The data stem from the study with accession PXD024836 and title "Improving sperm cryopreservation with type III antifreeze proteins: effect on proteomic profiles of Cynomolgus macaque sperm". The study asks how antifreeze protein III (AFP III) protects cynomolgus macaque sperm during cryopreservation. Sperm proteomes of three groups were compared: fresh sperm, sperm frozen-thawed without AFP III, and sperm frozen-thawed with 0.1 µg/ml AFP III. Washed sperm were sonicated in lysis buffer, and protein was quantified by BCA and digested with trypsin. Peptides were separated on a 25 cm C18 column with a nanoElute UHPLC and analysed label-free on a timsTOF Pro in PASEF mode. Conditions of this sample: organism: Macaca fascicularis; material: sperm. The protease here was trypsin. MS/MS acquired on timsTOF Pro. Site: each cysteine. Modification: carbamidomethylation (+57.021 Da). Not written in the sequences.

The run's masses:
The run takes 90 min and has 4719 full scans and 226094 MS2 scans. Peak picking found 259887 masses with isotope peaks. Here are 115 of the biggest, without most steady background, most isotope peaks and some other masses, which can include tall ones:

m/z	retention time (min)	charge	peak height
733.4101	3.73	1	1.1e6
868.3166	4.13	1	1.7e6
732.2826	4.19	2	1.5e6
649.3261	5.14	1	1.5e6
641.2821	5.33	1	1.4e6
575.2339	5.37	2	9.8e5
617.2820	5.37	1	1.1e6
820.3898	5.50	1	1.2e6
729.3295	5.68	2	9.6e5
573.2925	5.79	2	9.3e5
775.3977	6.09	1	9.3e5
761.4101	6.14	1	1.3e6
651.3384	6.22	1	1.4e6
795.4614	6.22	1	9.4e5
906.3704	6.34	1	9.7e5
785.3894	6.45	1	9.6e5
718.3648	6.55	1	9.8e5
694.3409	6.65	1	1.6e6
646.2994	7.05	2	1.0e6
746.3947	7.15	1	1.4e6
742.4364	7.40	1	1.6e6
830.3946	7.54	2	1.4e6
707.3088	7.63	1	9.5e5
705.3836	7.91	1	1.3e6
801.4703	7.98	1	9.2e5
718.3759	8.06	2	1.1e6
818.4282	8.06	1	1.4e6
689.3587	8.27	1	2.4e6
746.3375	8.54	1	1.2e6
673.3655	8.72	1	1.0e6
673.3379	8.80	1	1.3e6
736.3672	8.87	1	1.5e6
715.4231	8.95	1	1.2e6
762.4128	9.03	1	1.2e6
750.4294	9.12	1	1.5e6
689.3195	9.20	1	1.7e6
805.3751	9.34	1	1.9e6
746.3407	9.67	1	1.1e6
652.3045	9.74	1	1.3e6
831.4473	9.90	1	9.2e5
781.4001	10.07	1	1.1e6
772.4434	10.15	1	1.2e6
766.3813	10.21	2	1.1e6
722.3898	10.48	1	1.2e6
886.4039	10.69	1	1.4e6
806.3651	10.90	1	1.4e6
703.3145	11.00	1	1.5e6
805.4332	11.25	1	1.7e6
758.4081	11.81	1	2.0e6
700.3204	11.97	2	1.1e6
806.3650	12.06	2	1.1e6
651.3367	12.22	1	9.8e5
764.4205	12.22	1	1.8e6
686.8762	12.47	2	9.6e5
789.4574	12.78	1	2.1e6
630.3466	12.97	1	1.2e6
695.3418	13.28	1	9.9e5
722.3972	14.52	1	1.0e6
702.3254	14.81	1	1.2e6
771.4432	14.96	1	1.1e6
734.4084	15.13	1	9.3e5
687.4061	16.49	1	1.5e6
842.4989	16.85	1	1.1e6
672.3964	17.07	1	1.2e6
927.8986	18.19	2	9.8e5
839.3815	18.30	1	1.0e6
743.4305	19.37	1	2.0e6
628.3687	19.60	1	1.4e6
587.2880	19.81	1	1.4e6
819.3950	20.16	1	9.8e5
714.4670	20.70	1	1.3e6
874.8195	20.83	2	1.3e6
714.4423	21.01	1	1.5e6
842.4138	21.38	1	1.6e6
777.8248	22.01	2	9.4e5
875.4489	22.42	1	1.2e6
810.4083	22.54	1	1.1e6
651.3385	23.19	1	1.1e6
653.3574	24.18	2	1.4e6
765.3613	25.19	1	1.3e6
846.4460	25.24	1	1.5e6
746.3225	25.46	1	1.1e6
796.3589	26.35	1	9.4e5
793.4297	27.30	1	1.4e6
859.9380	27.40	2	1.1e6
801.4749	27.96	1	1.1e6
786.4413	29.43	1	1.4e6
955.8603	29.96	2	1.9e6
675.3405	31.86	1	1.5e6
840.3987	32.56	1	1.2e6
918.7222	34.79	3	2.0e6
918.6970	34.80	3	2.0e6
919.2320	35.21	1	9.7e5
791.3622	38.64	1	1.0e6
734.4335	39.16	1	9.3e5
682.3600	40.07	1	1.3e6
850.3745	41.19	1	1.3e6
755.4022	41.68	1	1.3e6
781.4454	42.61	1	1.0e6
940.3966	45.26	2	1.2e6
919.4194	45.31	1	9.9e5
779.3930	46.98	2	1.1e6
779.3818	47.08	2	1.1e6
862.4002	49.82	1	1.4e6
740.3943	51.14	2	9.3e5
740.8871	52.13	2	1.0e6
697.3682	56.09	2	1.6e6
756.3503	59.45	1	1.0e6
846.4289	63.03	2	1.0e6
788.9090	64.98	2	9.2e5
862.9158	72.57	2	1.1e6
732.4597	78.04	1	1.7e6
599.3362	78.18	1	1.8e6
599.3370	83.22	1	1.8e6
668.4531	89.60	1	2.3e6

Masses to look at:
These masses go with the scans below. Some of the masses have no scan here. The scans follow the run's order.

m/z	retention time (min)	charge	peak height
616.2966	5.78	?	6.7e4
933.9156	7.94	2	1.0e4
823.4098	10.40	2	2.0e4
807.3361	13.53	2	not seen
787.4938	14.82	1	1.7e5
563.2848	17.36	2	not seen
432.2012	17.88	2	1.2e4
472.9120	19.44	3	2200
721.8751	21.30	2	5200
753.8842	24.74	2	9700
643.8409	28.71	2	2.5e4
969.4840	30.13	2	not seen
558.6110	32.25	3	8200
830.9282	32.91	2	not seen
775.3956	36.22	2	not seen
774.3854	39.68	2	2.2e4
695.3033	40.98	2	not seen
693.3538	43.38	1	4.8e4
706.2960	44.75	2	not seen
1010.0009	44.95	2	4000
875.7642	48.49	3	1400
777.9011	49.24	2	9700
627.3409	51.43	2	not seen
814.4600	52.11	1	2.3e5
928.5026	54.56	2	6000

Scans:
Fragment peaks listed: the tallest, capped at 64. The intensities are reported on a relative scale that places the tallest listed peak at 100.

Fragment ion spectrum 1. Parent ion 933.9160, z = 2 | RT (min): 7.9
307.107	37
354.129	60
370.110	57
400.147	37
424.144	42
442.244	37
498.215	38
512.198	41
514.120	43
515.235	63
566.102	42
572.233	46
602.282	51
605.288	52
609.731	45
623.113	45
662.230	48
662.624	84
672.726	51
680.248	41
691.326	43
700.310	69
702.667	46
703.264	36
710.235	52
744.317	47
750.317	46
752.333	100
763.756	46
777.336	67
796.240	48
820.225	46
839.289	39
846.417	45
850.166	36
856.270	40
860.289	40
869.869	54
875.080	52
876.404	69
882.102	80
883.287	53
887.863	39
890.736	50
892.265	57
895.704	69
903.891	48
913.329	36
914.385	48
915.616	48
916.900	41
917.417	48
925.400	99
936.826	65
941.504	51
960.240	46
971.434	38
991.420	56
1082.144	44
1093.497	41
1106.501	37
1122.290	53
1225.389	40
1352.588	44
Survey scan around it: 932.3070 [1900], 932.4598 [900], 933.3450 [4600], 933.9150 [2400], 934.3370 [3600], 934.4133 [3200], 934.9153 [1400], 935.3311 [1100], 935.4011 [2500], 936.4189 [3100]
Interpreted peaks: 691.326 -> y7, 991.420 -> y10 +ANN[+0.9840], 1352.588 -> y13 +FDV, 869.869 -> y16^2 +QEE, 515.235 -> b4, 777.336 -> b6 +FD, 876.404 -> b7 +V, 498.215 -> b4-NH3, 925.400 -> parent-NH3^2
Putative IDs:
- KQEEFDVANN[+0.9840]GSSQANK, probability 60%
- something unlisted, probability 40%

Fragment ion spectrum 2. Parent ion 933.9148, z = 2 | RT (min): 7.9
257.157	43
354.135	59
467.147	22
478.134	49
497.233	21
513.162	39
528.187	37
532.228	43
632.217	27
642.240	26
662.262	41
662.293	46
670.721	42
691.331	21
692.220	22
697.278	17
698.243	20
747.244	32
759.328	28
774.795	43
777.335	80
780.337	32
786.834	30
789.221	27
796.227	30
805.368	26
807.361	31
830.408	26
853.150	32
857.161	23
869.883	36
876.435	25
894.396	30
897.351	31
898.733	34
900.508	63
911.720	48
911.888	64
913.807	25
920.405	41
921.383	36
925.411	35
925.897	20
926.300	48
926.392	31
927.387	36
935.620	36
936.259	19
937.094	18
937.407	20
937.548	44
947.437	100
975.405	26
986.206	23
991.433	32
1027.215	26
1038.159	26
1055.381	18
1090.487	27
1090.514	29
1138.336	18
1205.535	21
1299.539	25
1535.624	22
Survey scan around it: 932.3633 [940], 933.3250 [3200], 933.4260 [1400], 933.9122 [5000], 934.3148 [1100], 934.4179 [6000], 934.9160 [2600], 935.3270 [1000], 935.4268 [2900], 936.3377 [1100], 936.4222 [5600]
Interpreted peaks: 691.331 -> y7, 805.368 -> y8 +N, 920.405 -> y9 +N[+0.9840], 991.433 -> y10 +A, 1090.514 -> y11 +V, 1205.535 -> y12 +D, 869.883 -> y16^2, 257.157 -> b2 +KQ, 777.335 -> b6, 947.437 -> b8 +VA, 1535.624 -> b14, 497.233 -> b4-H2O, 759.328 -> b6-H2O, 925.411 -> parent-NH3^2
Putative IDs:
- KQEEFDVAN[+0.9840]NGSSQANK, probability 55%
- KQEEFDVANN[+0.9840]GSSQANK, probability 45%
The peaks do not settle the modification site.

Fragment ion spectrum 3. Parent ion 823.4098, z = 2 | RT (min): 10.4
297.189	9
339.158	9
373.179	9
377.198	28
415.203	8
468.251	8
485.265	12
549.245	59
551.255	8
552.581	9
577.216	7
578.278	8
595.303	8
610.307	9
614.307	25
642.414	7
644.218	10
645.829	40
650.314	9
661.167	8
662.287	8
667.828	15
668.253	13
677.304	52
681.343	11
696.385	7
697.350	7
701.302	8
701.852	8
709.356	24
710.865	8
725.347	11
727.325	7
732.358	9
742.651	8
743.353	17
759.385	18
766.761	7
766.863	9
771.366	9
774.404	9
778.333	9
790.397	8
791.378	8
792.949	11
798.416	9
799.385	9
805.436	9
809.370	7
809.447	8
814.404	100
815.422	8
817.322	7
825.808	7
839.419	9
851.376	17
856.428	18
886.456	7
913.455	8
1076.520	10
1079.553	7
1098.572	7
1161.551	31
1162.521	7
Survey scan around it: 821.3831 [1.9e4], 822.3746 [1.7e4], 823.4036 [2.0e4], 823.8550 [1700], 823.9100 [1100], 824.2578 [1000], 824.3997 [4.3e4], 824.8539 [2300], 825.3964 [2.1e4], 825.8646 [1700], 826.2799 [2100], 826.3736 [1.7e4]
Interpreted peaks: 377.198 -> y3 +ETK, 549.245 -> y5 +GD, 677.304 -> y6 +Q, 1161.551 -> y10, 709.356 -> y12^2 +QK, 485.265 -> b4, 614.307 -> b5 +E, 743.353 -> b6 +E, 856.428 -> b7 +I, 339.158 -> b3-H2O, 725.347 -> b6-H2O, 1079.553 -> b9-H2O, 814.404 -> parent-H2O^2
Putative IDs:
- EVQKEEILQGDETK, probability 99%

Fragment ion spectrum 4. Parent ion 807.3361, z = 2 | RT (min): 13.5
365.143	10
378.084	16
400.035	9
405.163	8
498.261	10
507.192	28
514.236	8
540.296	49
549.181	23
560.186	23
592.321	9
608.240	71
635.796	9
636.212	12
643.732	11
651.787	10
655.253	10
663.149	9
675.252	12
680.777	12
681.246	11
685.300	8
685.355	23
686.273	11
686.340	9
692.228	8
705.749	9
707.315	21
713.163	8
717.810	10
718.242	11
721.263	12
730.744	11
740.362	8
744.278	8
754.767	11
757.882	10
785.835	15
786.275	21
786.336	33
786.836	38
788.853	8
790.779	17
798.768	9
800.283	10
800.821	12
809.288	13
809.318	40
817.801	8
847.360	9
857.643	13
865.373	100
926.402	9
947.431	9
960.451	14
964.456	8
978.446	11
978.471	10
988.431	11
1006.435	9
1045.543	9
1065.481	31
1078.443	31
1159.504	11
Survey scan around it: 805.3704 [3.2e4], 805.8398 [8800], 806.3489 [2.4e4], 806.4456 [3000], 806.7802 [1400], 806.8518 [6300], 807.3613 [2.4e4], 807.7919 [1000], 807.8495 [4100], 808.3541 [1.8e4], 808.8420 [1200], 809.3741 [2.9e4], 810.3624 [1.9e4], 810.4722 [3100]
Interpreted peaks: 507.192 -> y4, 608.240 -> y5 +T, 707.315 -> y6 +V, 865.373 -> y8 +GT, 978.471 -> y9 +I, 1065.481 -> y10 +S, 378.084 -> b3 +GCC, 549.181 -> b4 +K[+43.0058], 636.212 -> b5 +S, 1006.435 -> b9, 847.360 -> y8-H2O, 960.451 -> y9-H2O, 988.431 -> b9-H2O
Putative IDs:
- GCCK[+43.0058]SIGTVTCDGR, probability 90%

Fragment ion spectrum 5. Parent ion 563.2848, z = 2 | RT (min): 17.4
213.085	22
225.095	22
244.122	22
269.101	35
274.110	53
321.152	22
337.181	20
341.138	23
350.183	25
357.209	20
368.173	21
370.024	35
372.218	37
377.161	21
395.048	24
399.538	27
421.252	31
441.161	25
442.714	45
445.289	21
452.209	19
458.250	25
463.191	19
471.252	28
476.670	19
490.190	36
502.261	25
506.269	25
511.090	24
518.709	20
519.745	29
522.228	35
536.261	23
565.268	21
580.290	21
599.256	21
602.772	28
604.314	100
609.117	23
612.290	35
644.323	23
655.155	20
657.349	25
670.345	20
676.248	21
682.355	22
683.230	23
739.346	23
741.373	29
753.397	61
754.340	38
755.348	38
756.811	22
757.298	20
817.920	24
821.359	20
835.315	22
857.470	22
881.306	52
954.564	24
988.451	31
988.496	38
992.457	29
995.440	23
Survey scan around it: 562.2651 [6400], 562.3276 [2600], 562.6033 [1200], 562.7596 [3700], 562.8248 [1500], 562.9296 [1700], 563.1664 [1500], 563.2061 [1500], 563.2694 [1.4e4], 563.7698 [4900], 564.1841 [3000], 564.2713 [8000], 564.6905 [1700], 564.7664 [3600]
Interpreted peaks: 372.218 -> y3 +PQK, 657.349 -> y6 +GLD, 857.470 -> y8 +VT, 988.496 -> y9 +M, 269.101 -> b2 +HM, 368.173 -> b3 +V, 754.340 -> b7, 741.373 -> y7-NH3
Putative IDs:
- HMVTGLDPQK, probability 85%
- something unlisted, probability 15%

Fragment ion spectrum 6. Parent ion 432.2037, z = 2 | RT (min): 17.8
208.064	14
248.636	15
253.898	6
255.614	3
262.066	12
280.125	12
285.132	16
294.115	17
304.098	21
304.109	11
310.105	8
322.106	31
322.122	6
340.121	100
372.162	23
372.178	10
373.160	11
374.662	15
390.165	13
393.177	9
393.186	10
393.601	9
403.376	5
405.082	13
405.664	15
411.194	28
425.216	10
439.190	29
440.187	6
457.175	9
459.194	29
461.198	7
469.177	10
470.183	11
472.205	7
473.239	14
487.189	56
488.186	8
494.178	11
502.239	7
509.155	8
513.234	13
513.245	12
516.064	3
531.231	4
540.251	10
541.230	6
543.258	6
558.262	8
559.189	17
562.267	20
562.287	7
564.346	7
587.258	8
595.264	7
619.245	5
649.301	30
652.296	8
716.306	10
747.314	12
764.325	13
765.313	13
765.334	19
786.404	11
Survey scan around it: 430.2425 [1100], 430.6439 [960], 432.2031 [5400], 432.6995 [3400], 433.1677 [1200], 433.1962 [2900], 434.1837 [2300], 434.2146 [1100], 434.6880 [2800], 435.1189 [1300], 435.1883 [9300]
Interpreted peaks: 425.216 -> y3 +FMK, 562.287 -> y4 +H, 649.301 -> y5 +S, 764.325 -> y6 +D, 439.190 -> b4, 747.314 -> y6-NH3, 411.194 -> a4
Putative IDs:
- VDSHFMK, probability 65%
- something unlisted, probability 35%

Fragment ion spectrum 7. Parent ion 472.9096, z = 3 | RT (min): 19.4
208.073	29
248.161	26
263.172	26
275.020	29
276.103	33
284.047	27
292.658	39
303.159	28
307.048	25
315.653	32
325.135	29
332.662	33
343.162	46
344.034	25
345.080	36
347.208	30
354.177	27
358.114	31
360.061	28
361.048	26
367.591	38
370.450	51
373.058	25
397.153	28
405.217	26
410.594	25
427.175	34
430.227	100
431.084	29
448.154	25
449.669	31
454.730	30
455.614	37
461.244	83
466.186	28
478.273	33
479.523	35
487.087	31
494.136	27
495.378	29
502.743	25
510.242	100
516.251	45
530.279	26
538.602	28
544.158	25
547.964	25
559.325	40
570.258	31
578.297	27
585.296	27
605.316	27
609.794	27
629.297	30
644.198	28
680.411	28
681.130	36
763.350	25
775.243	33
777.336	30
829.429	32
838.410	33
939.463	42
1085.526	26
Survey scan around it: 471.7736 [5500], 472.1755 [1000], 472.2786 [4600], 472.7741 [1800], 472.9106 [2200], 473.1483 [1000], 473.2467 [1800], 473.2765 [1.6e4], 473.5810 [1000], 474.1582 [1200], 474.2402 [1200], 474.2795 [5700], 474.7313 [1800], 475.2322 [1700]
Interpreted peaks: none
Putative IDs: no reliable match

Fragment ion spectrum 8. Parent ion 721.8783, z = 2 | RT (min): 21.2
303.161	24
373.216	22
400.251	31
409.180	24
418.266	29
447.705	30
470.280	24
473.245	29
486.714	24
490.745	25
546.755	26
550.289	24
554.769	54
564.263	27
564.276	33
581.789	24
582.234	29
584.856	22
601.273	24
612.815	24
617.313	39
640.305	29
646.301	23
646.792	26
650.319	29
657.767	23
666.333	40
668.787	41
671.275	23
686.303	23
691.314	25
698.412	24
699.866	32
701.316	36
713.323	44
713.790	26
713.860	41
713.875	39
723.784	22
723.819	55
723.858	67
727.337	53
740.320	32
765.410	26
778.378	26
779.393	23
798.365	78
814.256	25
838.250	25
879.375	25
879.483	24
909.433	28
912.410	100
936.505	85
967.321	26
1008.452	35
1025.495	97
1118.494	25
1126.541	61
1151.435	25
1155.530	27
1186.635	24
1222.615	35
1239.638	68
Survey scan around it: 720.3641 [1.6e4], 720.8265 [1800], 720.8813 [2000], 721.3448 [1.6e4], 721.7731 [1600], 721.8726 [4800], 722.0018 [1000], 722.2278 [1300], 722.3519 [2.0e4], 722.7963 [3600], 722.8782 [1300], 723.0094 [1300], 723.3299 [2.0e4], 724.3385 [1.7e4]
Interpreted peaks: 418.266 -> y4, 879.483 -> y8, 936.505 -> y9 +G, 550.289 -> y10^2 +Y, 564.276 -> b6, 727.337 -> b7 +Y, 798.365 -> b8 +A, 912.410 -> b9 +N, 1025.495 -> b10 +I, 1126.541 -> b11 +T, 1239.638 -> b12 +I, 400.251 -> y4-H2O, 698.412 -> y7-H2O, 447.705 -> b9-H2O^2, 1008.452 -> b10-NH3, 554.769 -> b11-H2O^2, 1222.615 -> b12-NH3, 640.305 -> b13-NH3^2
Putative IDs:
- KGTGYGYANITIGK, probability 99%

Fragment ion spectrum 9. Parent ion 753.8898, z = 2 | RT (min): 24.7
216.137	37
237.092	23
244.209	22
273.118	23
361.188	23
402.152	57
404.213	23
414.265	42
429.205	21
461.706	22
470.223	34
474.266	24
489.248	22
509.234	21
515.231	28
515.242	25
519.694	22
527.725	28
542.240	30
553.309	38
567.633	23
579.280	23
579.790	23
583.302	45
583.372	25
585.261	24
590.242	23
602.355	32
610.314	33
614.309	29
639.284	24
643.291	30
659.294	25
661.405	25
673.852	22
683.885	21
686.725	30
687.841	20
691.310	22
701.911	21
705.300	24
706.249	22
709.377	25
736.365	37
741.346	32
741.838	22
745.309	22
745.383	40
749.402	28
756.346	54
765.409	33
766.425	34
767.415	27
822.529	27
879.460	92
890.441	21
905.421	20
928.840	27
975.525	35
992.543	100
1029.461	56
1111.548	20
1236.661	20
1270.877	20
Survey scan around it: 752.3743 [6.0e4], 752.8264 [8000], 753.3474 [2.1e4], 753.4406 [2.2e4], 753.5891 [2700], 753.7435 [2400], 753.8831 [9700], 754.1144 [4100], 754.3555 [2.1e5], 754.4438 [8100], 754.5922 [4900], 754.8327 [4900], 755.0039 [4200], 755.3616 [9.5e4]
Interpreted peaks: 361.188 -> y3 +EGR, 474.266 -> y4 +L, 602.355 -> y5 +K, 765.409 -> y6 +Y, 879.460 -> y7 +N, 992.543 -> y8 +L, 553.309 -> y9^2 +L, 273.118 -> b3 +GSQ, 402.152 -> b4 +E, 515.242 -> b5 +L, 905.421 -> b8 +LNY, 975.525 -> y8-NH3, 610.314 -> b6-H2O, 745.383 -> parent-NH3^2
Putative IDs:
- GSQELLNYKLEGR, probability 99%

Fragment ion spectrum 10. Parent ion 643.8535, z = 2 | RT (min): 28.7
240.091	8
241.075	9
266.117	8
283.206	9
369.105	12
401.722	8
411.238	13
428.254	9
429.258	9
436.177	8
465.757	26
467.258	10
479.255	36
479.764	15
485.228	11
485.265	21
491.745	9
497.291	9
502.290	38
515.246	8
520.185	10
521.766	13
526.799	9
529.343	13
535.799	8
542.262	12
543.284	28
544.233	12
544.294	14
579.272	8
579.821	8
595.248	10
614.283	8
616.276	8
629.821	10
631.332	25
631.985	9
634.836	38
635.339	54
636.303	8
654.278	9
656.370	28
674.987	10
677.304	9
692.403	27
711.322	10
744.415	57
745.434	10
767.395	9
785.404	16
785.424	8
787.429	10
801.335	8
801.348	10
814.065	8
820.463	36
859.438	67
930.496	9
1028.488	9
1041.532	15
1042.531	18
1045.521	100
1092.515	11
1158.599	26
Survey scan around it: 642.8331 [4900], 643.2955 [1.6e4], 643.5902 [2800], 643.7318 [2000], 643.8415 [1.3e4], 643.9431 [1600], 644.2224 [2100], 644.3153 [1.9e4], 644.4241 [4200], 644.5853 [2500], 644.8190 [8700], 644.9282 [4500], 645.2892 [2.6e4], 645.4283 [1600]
Interpreted peaks: 502.290 -> y4, 631.332 -> y5 +E, 744.415 -> y6 +L, 859.438 -> y7 +D, 1045.521 -> y8 +W, 1158.599 -> y9 +L, 428.254 -> b3 +KLW, 543.284 -> b4 +D, 656.370 -> b5 +L, 785.424 -> b6 +E, 1041.532 -> b8 +QQ, 485.265 -> y4-NH3, 1028.488 -> y8-NH3, 411.238 -> b3-NH3, 767.395 -> b6-H2O, 634.836 -> parent-H2O^2, 635.339 -> parent-NH3^2, 485.228 -> int. EQQV, 544.233 -> int. WDLE, 1042.531 -> b8+i
Putative IDs:
- KLWDLEQQVK, probability 99%

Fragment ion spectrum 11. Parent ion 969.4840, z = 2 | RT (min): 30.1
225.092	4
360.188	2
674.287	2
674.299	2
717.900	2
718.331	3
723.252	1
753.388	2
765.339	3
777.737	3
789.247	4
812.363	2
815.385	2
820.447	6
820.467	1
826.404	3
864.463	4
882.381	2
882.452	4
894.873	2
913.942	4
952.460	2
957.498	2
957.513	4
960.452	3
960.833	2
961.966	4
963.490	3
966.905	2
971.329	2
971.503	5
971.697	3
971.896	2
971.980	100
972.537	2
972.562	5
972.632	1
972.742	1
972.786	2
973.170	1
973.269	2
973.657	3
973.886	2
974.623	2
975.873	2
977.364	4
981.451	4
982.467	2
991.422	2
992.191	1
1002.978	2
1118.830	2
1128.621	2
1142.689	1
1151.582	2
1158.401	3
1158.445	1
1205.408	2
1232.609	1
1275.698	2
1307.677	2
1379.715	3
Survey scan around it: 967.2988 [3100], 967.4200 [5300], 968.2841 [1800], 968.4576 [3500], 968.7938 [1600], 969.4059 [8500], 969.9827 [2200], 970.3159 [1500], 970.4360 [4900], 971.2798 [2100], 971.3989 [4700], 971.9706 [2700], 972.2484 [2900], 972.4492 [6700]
Interpreted peaks: 820.467 -> y7, 957.513 -> y8 +H, 1379.715 -> y12, 674.299 -> b6, 882.381 -> b8 +HA, 981.451 -> b9 +V, 882.452 -> b16^2
Putative IDs:
- KSDVEDHAVHLLFSANR, probability 90%

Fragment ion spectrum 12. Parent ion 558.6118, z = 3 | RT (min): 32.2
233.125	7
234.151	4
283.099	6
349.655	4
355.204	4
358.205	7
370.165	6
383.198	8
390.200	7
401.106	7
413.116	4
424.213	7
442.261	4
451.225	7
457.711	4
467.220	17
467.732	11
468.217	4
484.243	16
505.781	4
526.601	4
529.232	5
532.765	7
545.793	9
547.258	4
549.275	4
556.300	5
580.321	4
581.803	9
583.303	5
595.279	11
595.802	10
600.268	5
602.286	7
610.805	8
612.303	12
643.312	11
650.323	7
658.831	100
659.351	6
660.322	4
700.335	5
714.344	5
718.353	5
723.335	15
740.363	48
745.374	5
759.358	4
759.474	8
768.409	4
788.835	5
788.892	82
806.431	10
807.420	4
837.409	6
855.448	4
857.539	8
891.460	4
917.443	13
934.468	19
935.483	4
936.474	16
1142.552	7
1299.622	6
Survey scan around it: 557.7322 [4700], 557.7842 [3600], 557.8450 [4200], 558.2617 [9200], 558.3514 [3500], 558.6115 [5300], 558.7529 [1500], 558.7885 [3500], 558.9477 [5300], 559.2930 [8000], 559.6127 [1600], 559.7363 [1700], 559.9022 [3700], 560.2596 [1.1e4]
Interpreted peaks: 484.243 -> y4, 612.303 -> y5 +Q, 467.732 -> y8^2 +PPQ, 545.793 -> y9^2 +R, 658.831 -> y11^2 +PE, 788.892 -> y13^2 +PY, 740.363 -> b6, 837.409 -> b7 +P, 934.468 -> b8 +P, 595.802 -> b10^2 +QQ, 370.165 -> y3-NH3, 467.220 -> y4-NH3, 595.279 -> y5-NH3, 1299.622 -> y11-NH3, 650.323 -> y11-NH3^2, 723.335 -> b6-NH3, 917.443 -> b8-NH3, 383.198 -> int. PER, 451.225 -> int. PPQQ, 643.312 -> int. PYPER
Putative IDs:
- PPYPERPPQQPPDR, probability 99%

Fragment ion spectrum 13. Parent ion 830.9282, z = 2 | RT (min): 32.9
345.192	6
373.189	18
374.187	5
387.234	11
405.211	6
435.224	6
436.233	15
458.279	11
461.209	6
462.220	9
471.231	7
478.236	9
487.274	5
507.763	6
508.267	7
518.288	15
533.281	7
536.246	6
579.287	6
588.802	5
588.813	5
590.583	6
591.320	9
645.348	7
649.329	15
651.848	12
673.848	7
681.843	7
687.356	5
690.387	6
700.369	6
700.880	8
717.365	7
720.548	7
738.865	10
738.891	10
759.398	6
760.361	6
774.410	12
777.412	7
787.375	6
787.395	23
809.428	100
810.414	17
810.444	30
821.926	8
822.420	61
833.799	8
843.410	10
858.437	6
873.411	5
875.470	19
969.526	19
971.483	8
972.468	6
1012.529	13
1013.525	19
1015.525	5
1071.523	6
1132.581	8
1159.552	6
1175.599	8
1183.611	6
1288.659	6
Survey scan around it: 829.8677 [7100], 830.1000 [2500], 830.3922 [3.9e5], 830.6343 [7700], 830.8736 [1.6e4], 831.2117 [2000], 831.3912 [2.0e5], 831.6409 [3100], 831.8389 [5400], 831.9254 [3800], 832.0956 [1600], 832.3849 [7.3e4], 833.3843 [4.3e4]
Interpreted peaks: 478.236 -> y3 +CK[+43.0058]K, 591.320 -> y4 +L, 690.387 -> y5 +V, 875.470 -> y7 +GQ, 1012.529 -> y8 +H, 1175.599 -> y9 +Y, 1288.659 -> y10 +L, 738.865 -> y12^2 +MG, 373.189 -> b4, 649.329 -> b6 +LY, 843.410 -> b8 +HG, 971.483 -> b9 +Q, 1183.611 -> b11 +VL, 461.209 -> y3-NH3, 858.437 -> y7-NH3, 345.192 -> a4, 821.926 -> parent-H2O^2, 822.420 -> parent-NH3^2, 471.231 -> int. GLYH
Putative IDs:
- ALMGLYHGQVLCK[+43.0058]K, probability 85%
- something unlisted, probability 15%

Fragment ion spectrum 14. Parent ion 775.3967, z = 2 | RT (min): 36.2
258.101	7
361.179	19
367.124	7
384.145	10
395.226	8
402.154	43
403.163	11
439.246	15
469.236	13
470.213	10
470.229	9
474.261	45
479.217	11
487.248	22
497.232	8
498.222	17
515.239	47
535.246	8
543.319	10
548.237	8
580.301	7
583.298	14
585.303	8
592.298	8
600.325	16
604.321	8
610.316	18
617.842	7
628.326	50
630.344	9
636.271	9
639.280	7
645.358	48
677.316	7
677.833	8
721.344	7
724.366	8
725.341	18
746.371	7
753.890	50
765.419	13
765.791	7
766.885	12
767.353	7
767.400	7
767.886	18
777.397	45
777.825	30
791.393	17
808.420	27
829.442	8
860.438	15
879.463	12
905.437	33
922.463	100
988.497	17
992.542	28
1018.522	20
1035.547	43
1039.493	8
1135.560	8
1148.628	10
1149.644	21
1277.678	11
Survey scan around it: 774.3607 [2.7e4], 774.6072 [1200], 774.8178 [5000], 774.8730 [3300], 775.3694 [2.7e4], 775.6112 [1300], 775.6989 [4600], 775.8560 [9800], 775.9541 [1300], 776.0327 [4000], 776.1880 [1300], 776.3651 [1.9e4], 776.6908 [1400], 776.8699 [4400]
Compared with scan 9, the neutral mass is about 43.01 Da heavier. Recurring here: scan 9's b4, b5, y3 and y4. Moved by the same mass: that scan's y5 to 645.358, y6 to 808.420, y7 to 922.463, y8 to 1035.547.
Interpreted peaks: 361.179 -> y3 +EGR, 474.261 -> y4 +L, 645.358 -> y5 +K[+43.0058], 808.420 -> y6 +Y, 922.463 -> y7 +N, 1035.547 -> y8 +L, 1148.628 -> y9 +L, 1277.678 -> y10 +E, 402.154 -> b4, 515.239 -> b5 +L, 628.326 -> b6 +L, 791.393 -> y6-NH3, 1018.522 -> y8-NH3, 384.145 -> b4-H2O, 497.232 -> b5-H2O, 610.316 -> b6-H2O, 725.341 -> b7-NH3, 487.248 -> a5, 600.325 -> a6, 766.885 -> parent-NH3^2
Putative IDs:
- GSQELLNYK[+43.0058]LEGR, probability 90%

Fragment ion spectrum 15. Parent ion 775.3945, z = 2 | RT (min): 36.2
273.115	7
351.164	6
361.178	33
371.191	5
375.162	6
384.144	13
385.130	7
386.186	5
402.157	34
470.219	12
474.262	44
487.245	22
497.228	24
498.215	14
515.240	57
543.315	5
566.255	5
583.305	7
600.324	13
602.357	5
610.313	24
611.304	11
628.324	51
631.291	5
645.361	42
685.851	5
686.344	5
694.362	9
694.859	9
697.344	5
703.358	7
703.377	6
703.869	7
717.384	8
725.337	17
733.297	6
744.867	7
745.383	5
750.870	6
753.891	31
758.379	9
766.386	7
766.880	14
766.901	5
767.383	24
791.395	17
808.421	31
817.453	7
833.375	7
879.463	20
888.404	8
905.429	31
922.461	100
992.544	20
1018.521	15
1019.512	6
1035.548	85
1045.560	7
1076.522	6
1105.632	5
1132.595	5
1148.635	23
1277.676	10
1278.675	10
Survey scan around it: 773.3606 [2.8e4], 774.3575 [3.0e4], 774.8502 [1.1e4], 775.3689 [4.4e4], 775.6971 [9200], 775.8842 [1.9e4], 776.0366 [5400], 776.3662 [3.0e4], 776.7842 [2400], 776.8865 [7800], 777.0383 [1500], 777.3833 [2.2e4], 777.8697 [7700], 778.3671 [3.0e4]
Same precursor as scan 14 and at about the same time. The peaks in common include that scan's y3, y4, y5, y6, y7, y8, y9 and y10.
Interpreted peaks: 361.178 -> y3 +EGR, 474.262 -> y4 +L, 645.361 -> y5 +K[+43.0058], 808.421 -> y6 +Y, 922.461 -> y7 +N, 1035.548 -> y8 +L, 1148.635 -> y9 +L, 1277.676 -> y10 +E, 703.377 -> y11^2 +Q, 273.115 -> b3 +GSQ, 402.157 -> b4 +E, 515.240 -> b5 +L, 628.324 -> b6 +L, 905.429 -> b8 +NY, 1076.522 -> b9 +K[+43.0058], 791.395 -> y6-NH3, 1018.521 -> y8-NH3, 694.362 -> y11-H2O^2, 694.859 -> y11-NH3^2, 384.144 -> b4-H2O, 385.130 -> b4-NH3, 497.228 -> b5-H2O, 498.215 -> b5-NH3, 610.313 -> b6-H2O, 611.304 -> b6-NH3, 725.337 -> b7-NH3, 888.404 -> b8-NH3, 487.245 -> a5, 600.324 -> a6, 766.386 -> parent-H2O^2, 766.880 -> parent-NH3^2, 371.191 -> int. QEL, 767.383 -> parent-NH3^2+i, 1278.675 -> y10+i
Putative IDs:
- GSQELLNYK[+43.0058]LEGR, probability 90%

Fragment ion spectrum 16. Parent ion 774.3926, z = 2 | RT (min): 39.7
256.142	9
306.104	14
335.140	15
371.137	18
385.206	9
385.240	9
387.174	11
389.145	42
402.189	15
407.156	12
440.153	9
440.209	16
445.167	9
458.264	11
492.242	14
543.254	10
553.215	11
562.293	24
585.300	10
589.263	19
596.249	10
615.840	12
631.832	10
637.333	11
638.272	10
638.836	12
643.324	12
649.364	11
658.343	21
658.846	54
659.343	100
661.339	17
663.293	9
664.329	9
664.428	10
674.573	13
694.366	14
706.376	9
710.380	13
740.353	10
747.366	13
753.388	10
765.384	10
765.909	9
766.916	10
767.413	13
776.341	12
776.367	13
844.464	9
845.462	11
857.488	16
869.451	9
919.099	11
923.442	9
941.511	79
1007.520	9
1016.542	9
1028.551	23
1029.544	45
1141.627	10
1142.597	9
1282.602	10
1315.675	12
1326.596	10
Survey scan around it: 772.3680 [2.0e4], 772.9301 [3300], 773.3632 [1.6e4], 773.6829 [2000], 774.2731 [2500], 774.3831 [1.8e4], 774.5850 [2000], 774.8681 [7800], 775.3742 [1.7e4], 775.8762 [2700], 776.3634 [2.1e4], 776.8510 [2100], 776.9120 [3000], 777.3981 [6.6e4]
Interpreted peaks: 562.293 -> y4, 659.343 -> y5 +P, 844.464 -> y7 +GK, 941.511 -> y8 +P, 1028.551 -> y9 +S, 1141.627 -> y10 +L, 1315.675 -> y12 +SS, 658.343 -> y12^2, 407.156 -> b4, 389.145 -> b4-H2O, 589.263 -> b6-H2O, 1282.602 -> b12-H2O, 765.384 -> parent-H2O^2, 385.206 -> int. SLSP
Putative IDs:
- TMSSLSPGKPWQTK, probability 99%

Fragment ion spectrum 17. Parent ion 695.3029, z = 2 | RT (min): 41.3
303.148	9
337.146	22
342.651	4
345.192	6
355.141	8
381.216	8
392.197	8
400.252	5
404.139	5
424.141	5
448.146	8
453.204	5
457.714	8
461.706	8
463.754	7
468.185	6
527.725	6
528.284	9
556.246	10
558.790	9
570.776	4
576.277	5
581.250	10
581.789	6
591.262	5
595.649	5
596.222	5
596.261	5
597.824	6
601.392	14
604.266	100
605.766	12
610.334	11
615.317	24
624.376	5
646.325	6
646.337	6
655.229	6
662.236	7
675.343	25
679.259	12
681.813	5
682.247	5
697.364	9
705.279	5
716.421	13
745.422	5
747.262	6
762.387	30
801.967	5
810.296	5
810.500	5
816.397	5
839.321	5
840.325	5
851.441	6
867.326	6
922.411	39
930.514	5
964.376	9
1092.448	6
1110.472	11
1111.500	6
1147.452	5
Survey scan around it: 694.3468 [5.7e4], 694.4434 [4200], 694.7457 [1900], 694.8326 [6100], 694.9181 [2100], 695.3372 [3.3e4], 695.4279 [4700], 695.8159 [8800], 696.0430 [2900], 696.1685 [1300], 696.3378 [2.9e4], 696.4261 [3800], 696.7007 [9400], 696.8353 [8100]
Interpreted peaks: 381.216 -> y3 +HPK, 528.284 -> y4 +F, 615.317 -> y5 +S, 762.387 -> y6 +F, 922.411 -> y7 +C, 461.706 -> y7^2, 1110.472 -> y9 +GM, 604.266 -> y10^2 +P, 337.146 -> b4, 468.185 -> b5 +M
Putative IDs:
- [-17.0265]-QAPGMCFSFHPK, probability 99%

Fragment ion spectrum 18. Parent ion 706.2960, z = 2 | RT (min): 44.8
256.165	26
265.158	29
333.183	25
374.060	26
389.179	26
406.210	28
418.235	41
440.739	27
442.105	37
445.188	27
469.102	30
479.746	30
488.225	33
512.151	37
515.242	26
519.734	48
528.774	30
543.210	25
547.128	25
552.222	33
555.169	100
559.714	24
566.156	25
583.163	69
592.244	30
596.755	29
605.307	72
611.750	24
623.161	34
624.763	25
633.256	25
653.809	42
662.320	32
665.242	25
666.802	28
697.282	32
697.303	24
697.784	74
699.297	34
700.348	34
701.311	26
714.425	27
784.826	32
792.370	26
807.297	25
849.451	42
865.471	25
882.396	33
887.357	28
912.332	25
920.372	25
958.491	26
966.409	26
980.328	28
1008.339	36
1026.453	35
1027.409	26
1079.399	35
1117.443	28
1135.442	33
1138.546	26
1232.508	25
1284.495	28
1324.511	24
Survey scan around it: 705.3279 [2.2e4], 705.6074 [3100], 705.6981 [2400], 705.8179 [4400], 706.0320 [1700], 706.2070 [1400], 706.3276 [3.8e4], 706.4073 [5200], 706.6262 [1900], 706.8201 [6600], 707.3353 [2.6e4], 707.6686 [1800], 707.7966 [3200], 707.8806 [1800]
Interpreted peaks: none
Putative IDs: none found

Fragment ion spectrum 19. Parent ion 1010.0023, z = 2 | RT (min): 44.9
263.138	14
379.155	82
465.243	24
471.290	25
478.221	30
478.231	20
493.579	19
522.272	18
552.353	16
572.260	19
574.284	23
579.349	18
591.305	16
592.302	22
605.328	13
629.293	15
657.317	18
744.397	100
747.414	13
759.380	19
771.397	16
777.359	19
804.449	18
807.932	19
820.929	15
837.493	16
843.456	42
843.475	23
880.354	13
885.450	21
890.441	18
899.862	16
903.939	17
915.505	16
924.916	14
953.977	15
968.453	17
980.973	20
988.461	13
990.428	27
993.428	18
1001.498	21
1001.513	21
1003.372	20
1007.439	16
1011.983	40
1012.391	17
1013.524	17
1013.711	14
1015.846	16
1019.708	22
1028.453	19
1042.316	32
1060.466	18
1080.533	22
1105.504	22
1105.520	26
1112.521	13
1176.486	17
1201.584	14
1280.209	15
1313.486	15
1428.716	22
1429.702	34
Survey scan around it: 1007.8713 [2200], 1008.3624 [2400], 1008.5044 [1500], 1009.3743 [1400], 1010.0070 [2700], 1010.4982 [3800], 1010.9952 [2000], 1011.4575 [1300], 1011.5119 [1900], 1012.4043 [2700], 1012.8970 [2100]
Interpreted peaks: 744.397 -> y6, 843.475 -> y7 +V, 1428.716 -> y13, 771.397 -> y14^2 +I, 820.929 -> y15^2 +V, 379.155 -> b3 +SYQ, 478.231 -> b4 +V, 591.305 -> b5 +I, 777.359 -> b7 +GE, 1105.520 -> b10 +DNV, 574.284 -> b5-NH3, 759.380 -> b7-H2O, 1001.498 -> parent-NH3^2
Putative IDs:
- SYQVIGEDNVAVPSHLYK, probability 55%
- something unlisted, probability 45%

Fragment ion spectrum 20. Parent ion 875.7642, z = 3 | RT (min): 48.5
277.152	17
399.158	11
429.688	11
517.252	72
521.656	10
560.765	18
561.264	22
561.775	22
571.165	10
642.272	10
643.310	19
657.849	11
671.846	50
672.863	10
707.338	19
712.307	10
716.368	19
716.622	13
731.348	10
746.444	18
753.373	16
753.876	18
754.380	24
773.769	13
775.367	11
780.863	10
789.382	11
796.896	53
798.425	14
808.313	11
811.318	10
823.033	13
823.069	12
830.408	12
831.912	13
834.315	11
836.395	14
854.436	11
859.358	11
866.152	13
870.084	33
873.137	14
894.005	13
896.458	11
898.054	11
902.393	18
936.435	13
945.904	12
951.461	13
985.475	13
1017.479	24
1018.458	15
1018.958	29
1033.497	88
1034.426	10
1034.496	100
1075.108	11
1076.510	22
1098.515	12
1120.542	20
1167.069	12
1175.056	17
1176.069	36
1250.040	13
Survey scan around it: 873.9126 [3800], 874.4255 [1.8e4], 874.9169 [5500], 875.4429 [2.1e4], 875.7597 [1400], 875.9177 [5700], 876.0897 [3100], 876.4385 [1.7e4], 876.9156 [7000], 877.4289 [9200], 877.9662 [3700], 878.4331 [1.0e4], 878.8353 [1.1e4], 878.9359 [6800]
Interpreted peaks: 707.338 -> y5, 936.435 -> y7 +TQ, 1033.497 -> y8 +P, 517.252 -> y8^2, 1120.542 -> y9 +S, 560.765 -> y9^2, 1018.458 -> y17^2, 1175.056 -> y20^2 +SLL, 277.152 -> b2 +YL, 746.444 -> b6, 671.846 -> b12^2, 753.373 -> b13^2 +Y, 796.896 -> b14^2 +S, 836.395 -> b15-H2O^2, 951.461 -> b17-NH3^2, 870.084 -> parent-NH3^3, 561.264 -> y9^2+i, 753.876 -> b13^2+i, 754.380 -> b13^2+2i, 1018.958 -> y17^2+i, 1034.496 -> y8+i
Putative IDs:
- YLSLLRPTDGPEYSPTQFQEQR, probability 90%

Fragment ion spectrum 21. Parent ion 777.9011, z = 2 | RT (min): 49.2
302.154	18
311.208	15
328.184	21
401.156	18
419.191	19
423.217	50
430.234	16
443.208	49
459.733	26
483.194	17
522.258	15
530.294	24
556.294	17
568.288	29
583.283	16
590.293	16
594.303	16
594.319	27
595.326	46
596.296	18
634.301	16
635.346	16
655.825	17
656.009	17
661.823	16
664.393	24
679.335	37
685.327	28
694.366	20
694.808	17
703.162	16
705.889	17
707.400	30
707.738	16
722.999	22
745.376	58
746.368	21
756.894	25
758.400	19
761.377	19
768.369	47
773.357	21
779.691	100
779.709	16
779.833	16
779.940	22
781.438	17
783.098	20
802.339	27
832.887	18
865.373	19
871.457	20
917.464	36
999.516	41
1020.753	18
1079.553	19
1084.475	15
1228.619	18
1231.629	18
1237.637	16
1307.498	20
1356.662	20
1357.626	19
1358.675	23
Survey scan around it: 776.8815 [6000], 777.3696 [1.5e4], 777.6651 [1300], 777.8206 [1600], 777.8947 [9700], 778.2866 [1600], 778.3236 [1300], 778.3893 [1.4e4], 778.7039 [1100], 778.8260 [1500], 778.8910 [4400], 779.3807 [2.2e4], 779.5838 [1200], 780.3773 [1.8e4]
Interpreted peaks: 423.217 -> y3 +FEK, 594.319 -> y4 +K[+43.0058], 707.400 -> y5 +L, 999.516 -> y7 +EY, 1356.662 -> y10 +EDI, 328.184 -> b3 +VVE, 443.208 -> b4 +D, 556.294 -> b5 +I, 685.327 -> b6 +E
Putative IDs:
- VVEDIEYLK[+43.0058]FEK, probability 90%

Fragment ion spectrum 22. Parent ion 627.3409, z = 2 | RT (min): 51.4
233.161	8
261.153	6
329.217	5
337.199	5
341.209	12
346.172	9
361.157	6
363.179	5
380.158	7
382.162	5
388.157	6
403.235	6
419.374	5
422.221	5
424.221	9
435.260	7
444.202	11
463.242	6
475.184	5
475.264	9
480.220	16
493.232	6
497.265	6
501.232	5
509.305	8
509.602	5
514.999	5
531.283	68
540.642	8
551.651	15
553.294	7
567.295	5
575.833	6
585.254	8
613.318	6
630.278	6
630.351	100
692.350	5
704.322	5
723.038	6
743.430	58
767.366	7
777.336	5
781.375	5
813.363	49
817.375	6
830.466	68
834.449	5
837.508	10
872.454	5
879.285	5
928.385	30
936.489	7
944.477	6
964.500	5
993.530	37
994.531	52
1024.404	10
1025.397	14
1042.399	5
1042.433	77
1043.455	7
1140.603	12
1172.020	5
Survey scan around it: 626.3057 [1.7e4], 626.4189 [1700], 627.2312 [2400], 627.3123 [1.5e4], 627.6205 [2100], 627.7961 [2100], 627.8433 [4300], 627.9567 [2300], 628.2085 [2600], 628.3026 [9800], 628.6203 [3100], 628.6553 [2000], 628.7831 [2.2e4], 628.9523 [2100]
Interpreted peaks: 531.283 -> y5, 630.351 -> y6 +V, 743.430 -> y7 +L, 830.466 -> y8 +S, 993.530 -> y9 +Y, 497.265 -> y9^2, 1140.603 -> y10 +F, 261.153 -> b2 +LF, 424.221 -> b3 +Y, 613.318 -> y6-NH3, 493.232 -> b4-H2O, 233.161 -> a2
Putative IDs:
- LFYSLVGAVER, probability 99%

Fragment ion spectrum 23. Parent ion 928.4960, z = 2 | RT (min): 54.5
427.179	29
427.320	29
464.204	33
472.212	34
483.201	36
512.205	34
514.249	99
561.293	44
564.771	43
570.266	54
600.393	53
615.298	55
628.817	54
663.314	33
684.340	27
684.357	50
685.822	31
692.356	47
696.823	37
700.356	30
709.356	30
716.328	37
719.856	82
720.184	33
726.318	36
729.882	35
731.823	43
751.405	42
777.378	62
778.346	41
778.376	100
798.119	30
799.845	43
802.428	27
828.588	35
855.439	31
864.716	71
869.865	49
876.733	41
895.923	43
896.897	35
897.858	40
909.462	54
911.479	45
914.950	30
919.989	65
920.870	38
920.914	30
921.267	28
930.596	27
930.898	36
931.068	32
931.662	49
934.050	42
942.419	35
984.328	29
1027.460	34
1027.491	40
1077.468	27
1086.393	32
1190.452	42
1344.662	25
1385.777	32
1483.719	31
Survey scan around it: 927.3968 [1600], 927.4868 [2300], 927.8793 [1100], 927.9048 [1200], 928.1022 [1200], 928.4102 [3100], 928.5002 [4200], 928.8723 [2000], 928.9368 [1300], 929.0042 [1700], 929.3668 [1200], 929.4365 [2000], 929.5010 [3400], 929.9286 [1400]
Interpreted peaks: 600.393 -> y5, 472.212 -> b4, 684.357 -> b6 +IV, 1027.491 -> b9 +EDV, 514.249 -> b9^2, 564.771 -> b10^2 +T, 685.822 -> b12^2 +QN, 1483.719 -> b13 +I, 855.439 -> b15^2 +LL, 919.989 -> parent-NH3^2
Putative IDs:
- GREEIVEDVTQNILLK, probability 90%

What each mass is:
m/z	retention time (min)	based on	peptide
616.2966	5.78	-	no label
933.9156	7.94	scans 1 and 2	KQEEFDVANN[+0.9840]GSSQANK (uncertain)
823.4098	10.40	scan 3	EVQKEEILQGDETK
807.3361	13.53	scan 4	GCCK[+43.0058]SIGTVTCDGR
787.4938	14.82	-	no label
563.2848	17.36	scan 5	HMVTGLDPQK
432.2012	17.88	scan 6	VDSHFMK (uncertain)
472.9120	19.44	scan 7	no label
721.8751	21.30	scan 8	KGTGYGYANITIGK
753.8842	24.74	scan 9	GSQELLNYKLEGR
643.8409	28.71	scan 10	KLWDLEQQVK
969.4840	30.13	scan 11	KSDVEDHAVHLLFSANR
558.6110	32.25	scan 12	PPYPERPPQQPPDR
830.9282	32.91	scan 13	ALMGLYHGQVLCK[+43.0058]K
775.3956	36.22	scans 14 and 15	GSQELLNYK[+43.0058]LEGR
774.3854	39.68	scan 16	TMSSLSPGKPWQTK
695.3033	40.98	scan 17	[-17.0265]-QAPGMCFSFHPK
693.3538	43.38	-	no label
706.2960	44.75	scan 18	no label
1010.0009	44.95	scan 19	SYQVIGEDNVAVPSHLYK (uncertain)
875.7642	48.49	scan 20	YLSLLRPTDGPEYSPTQFQEQR
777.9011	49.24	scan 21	VVEDIEYLK[+43.0058]FEK
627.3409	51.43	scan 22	LFYSLVGAVER
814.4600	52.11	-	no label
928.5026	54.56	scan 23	GREEIVEDVTQNILLK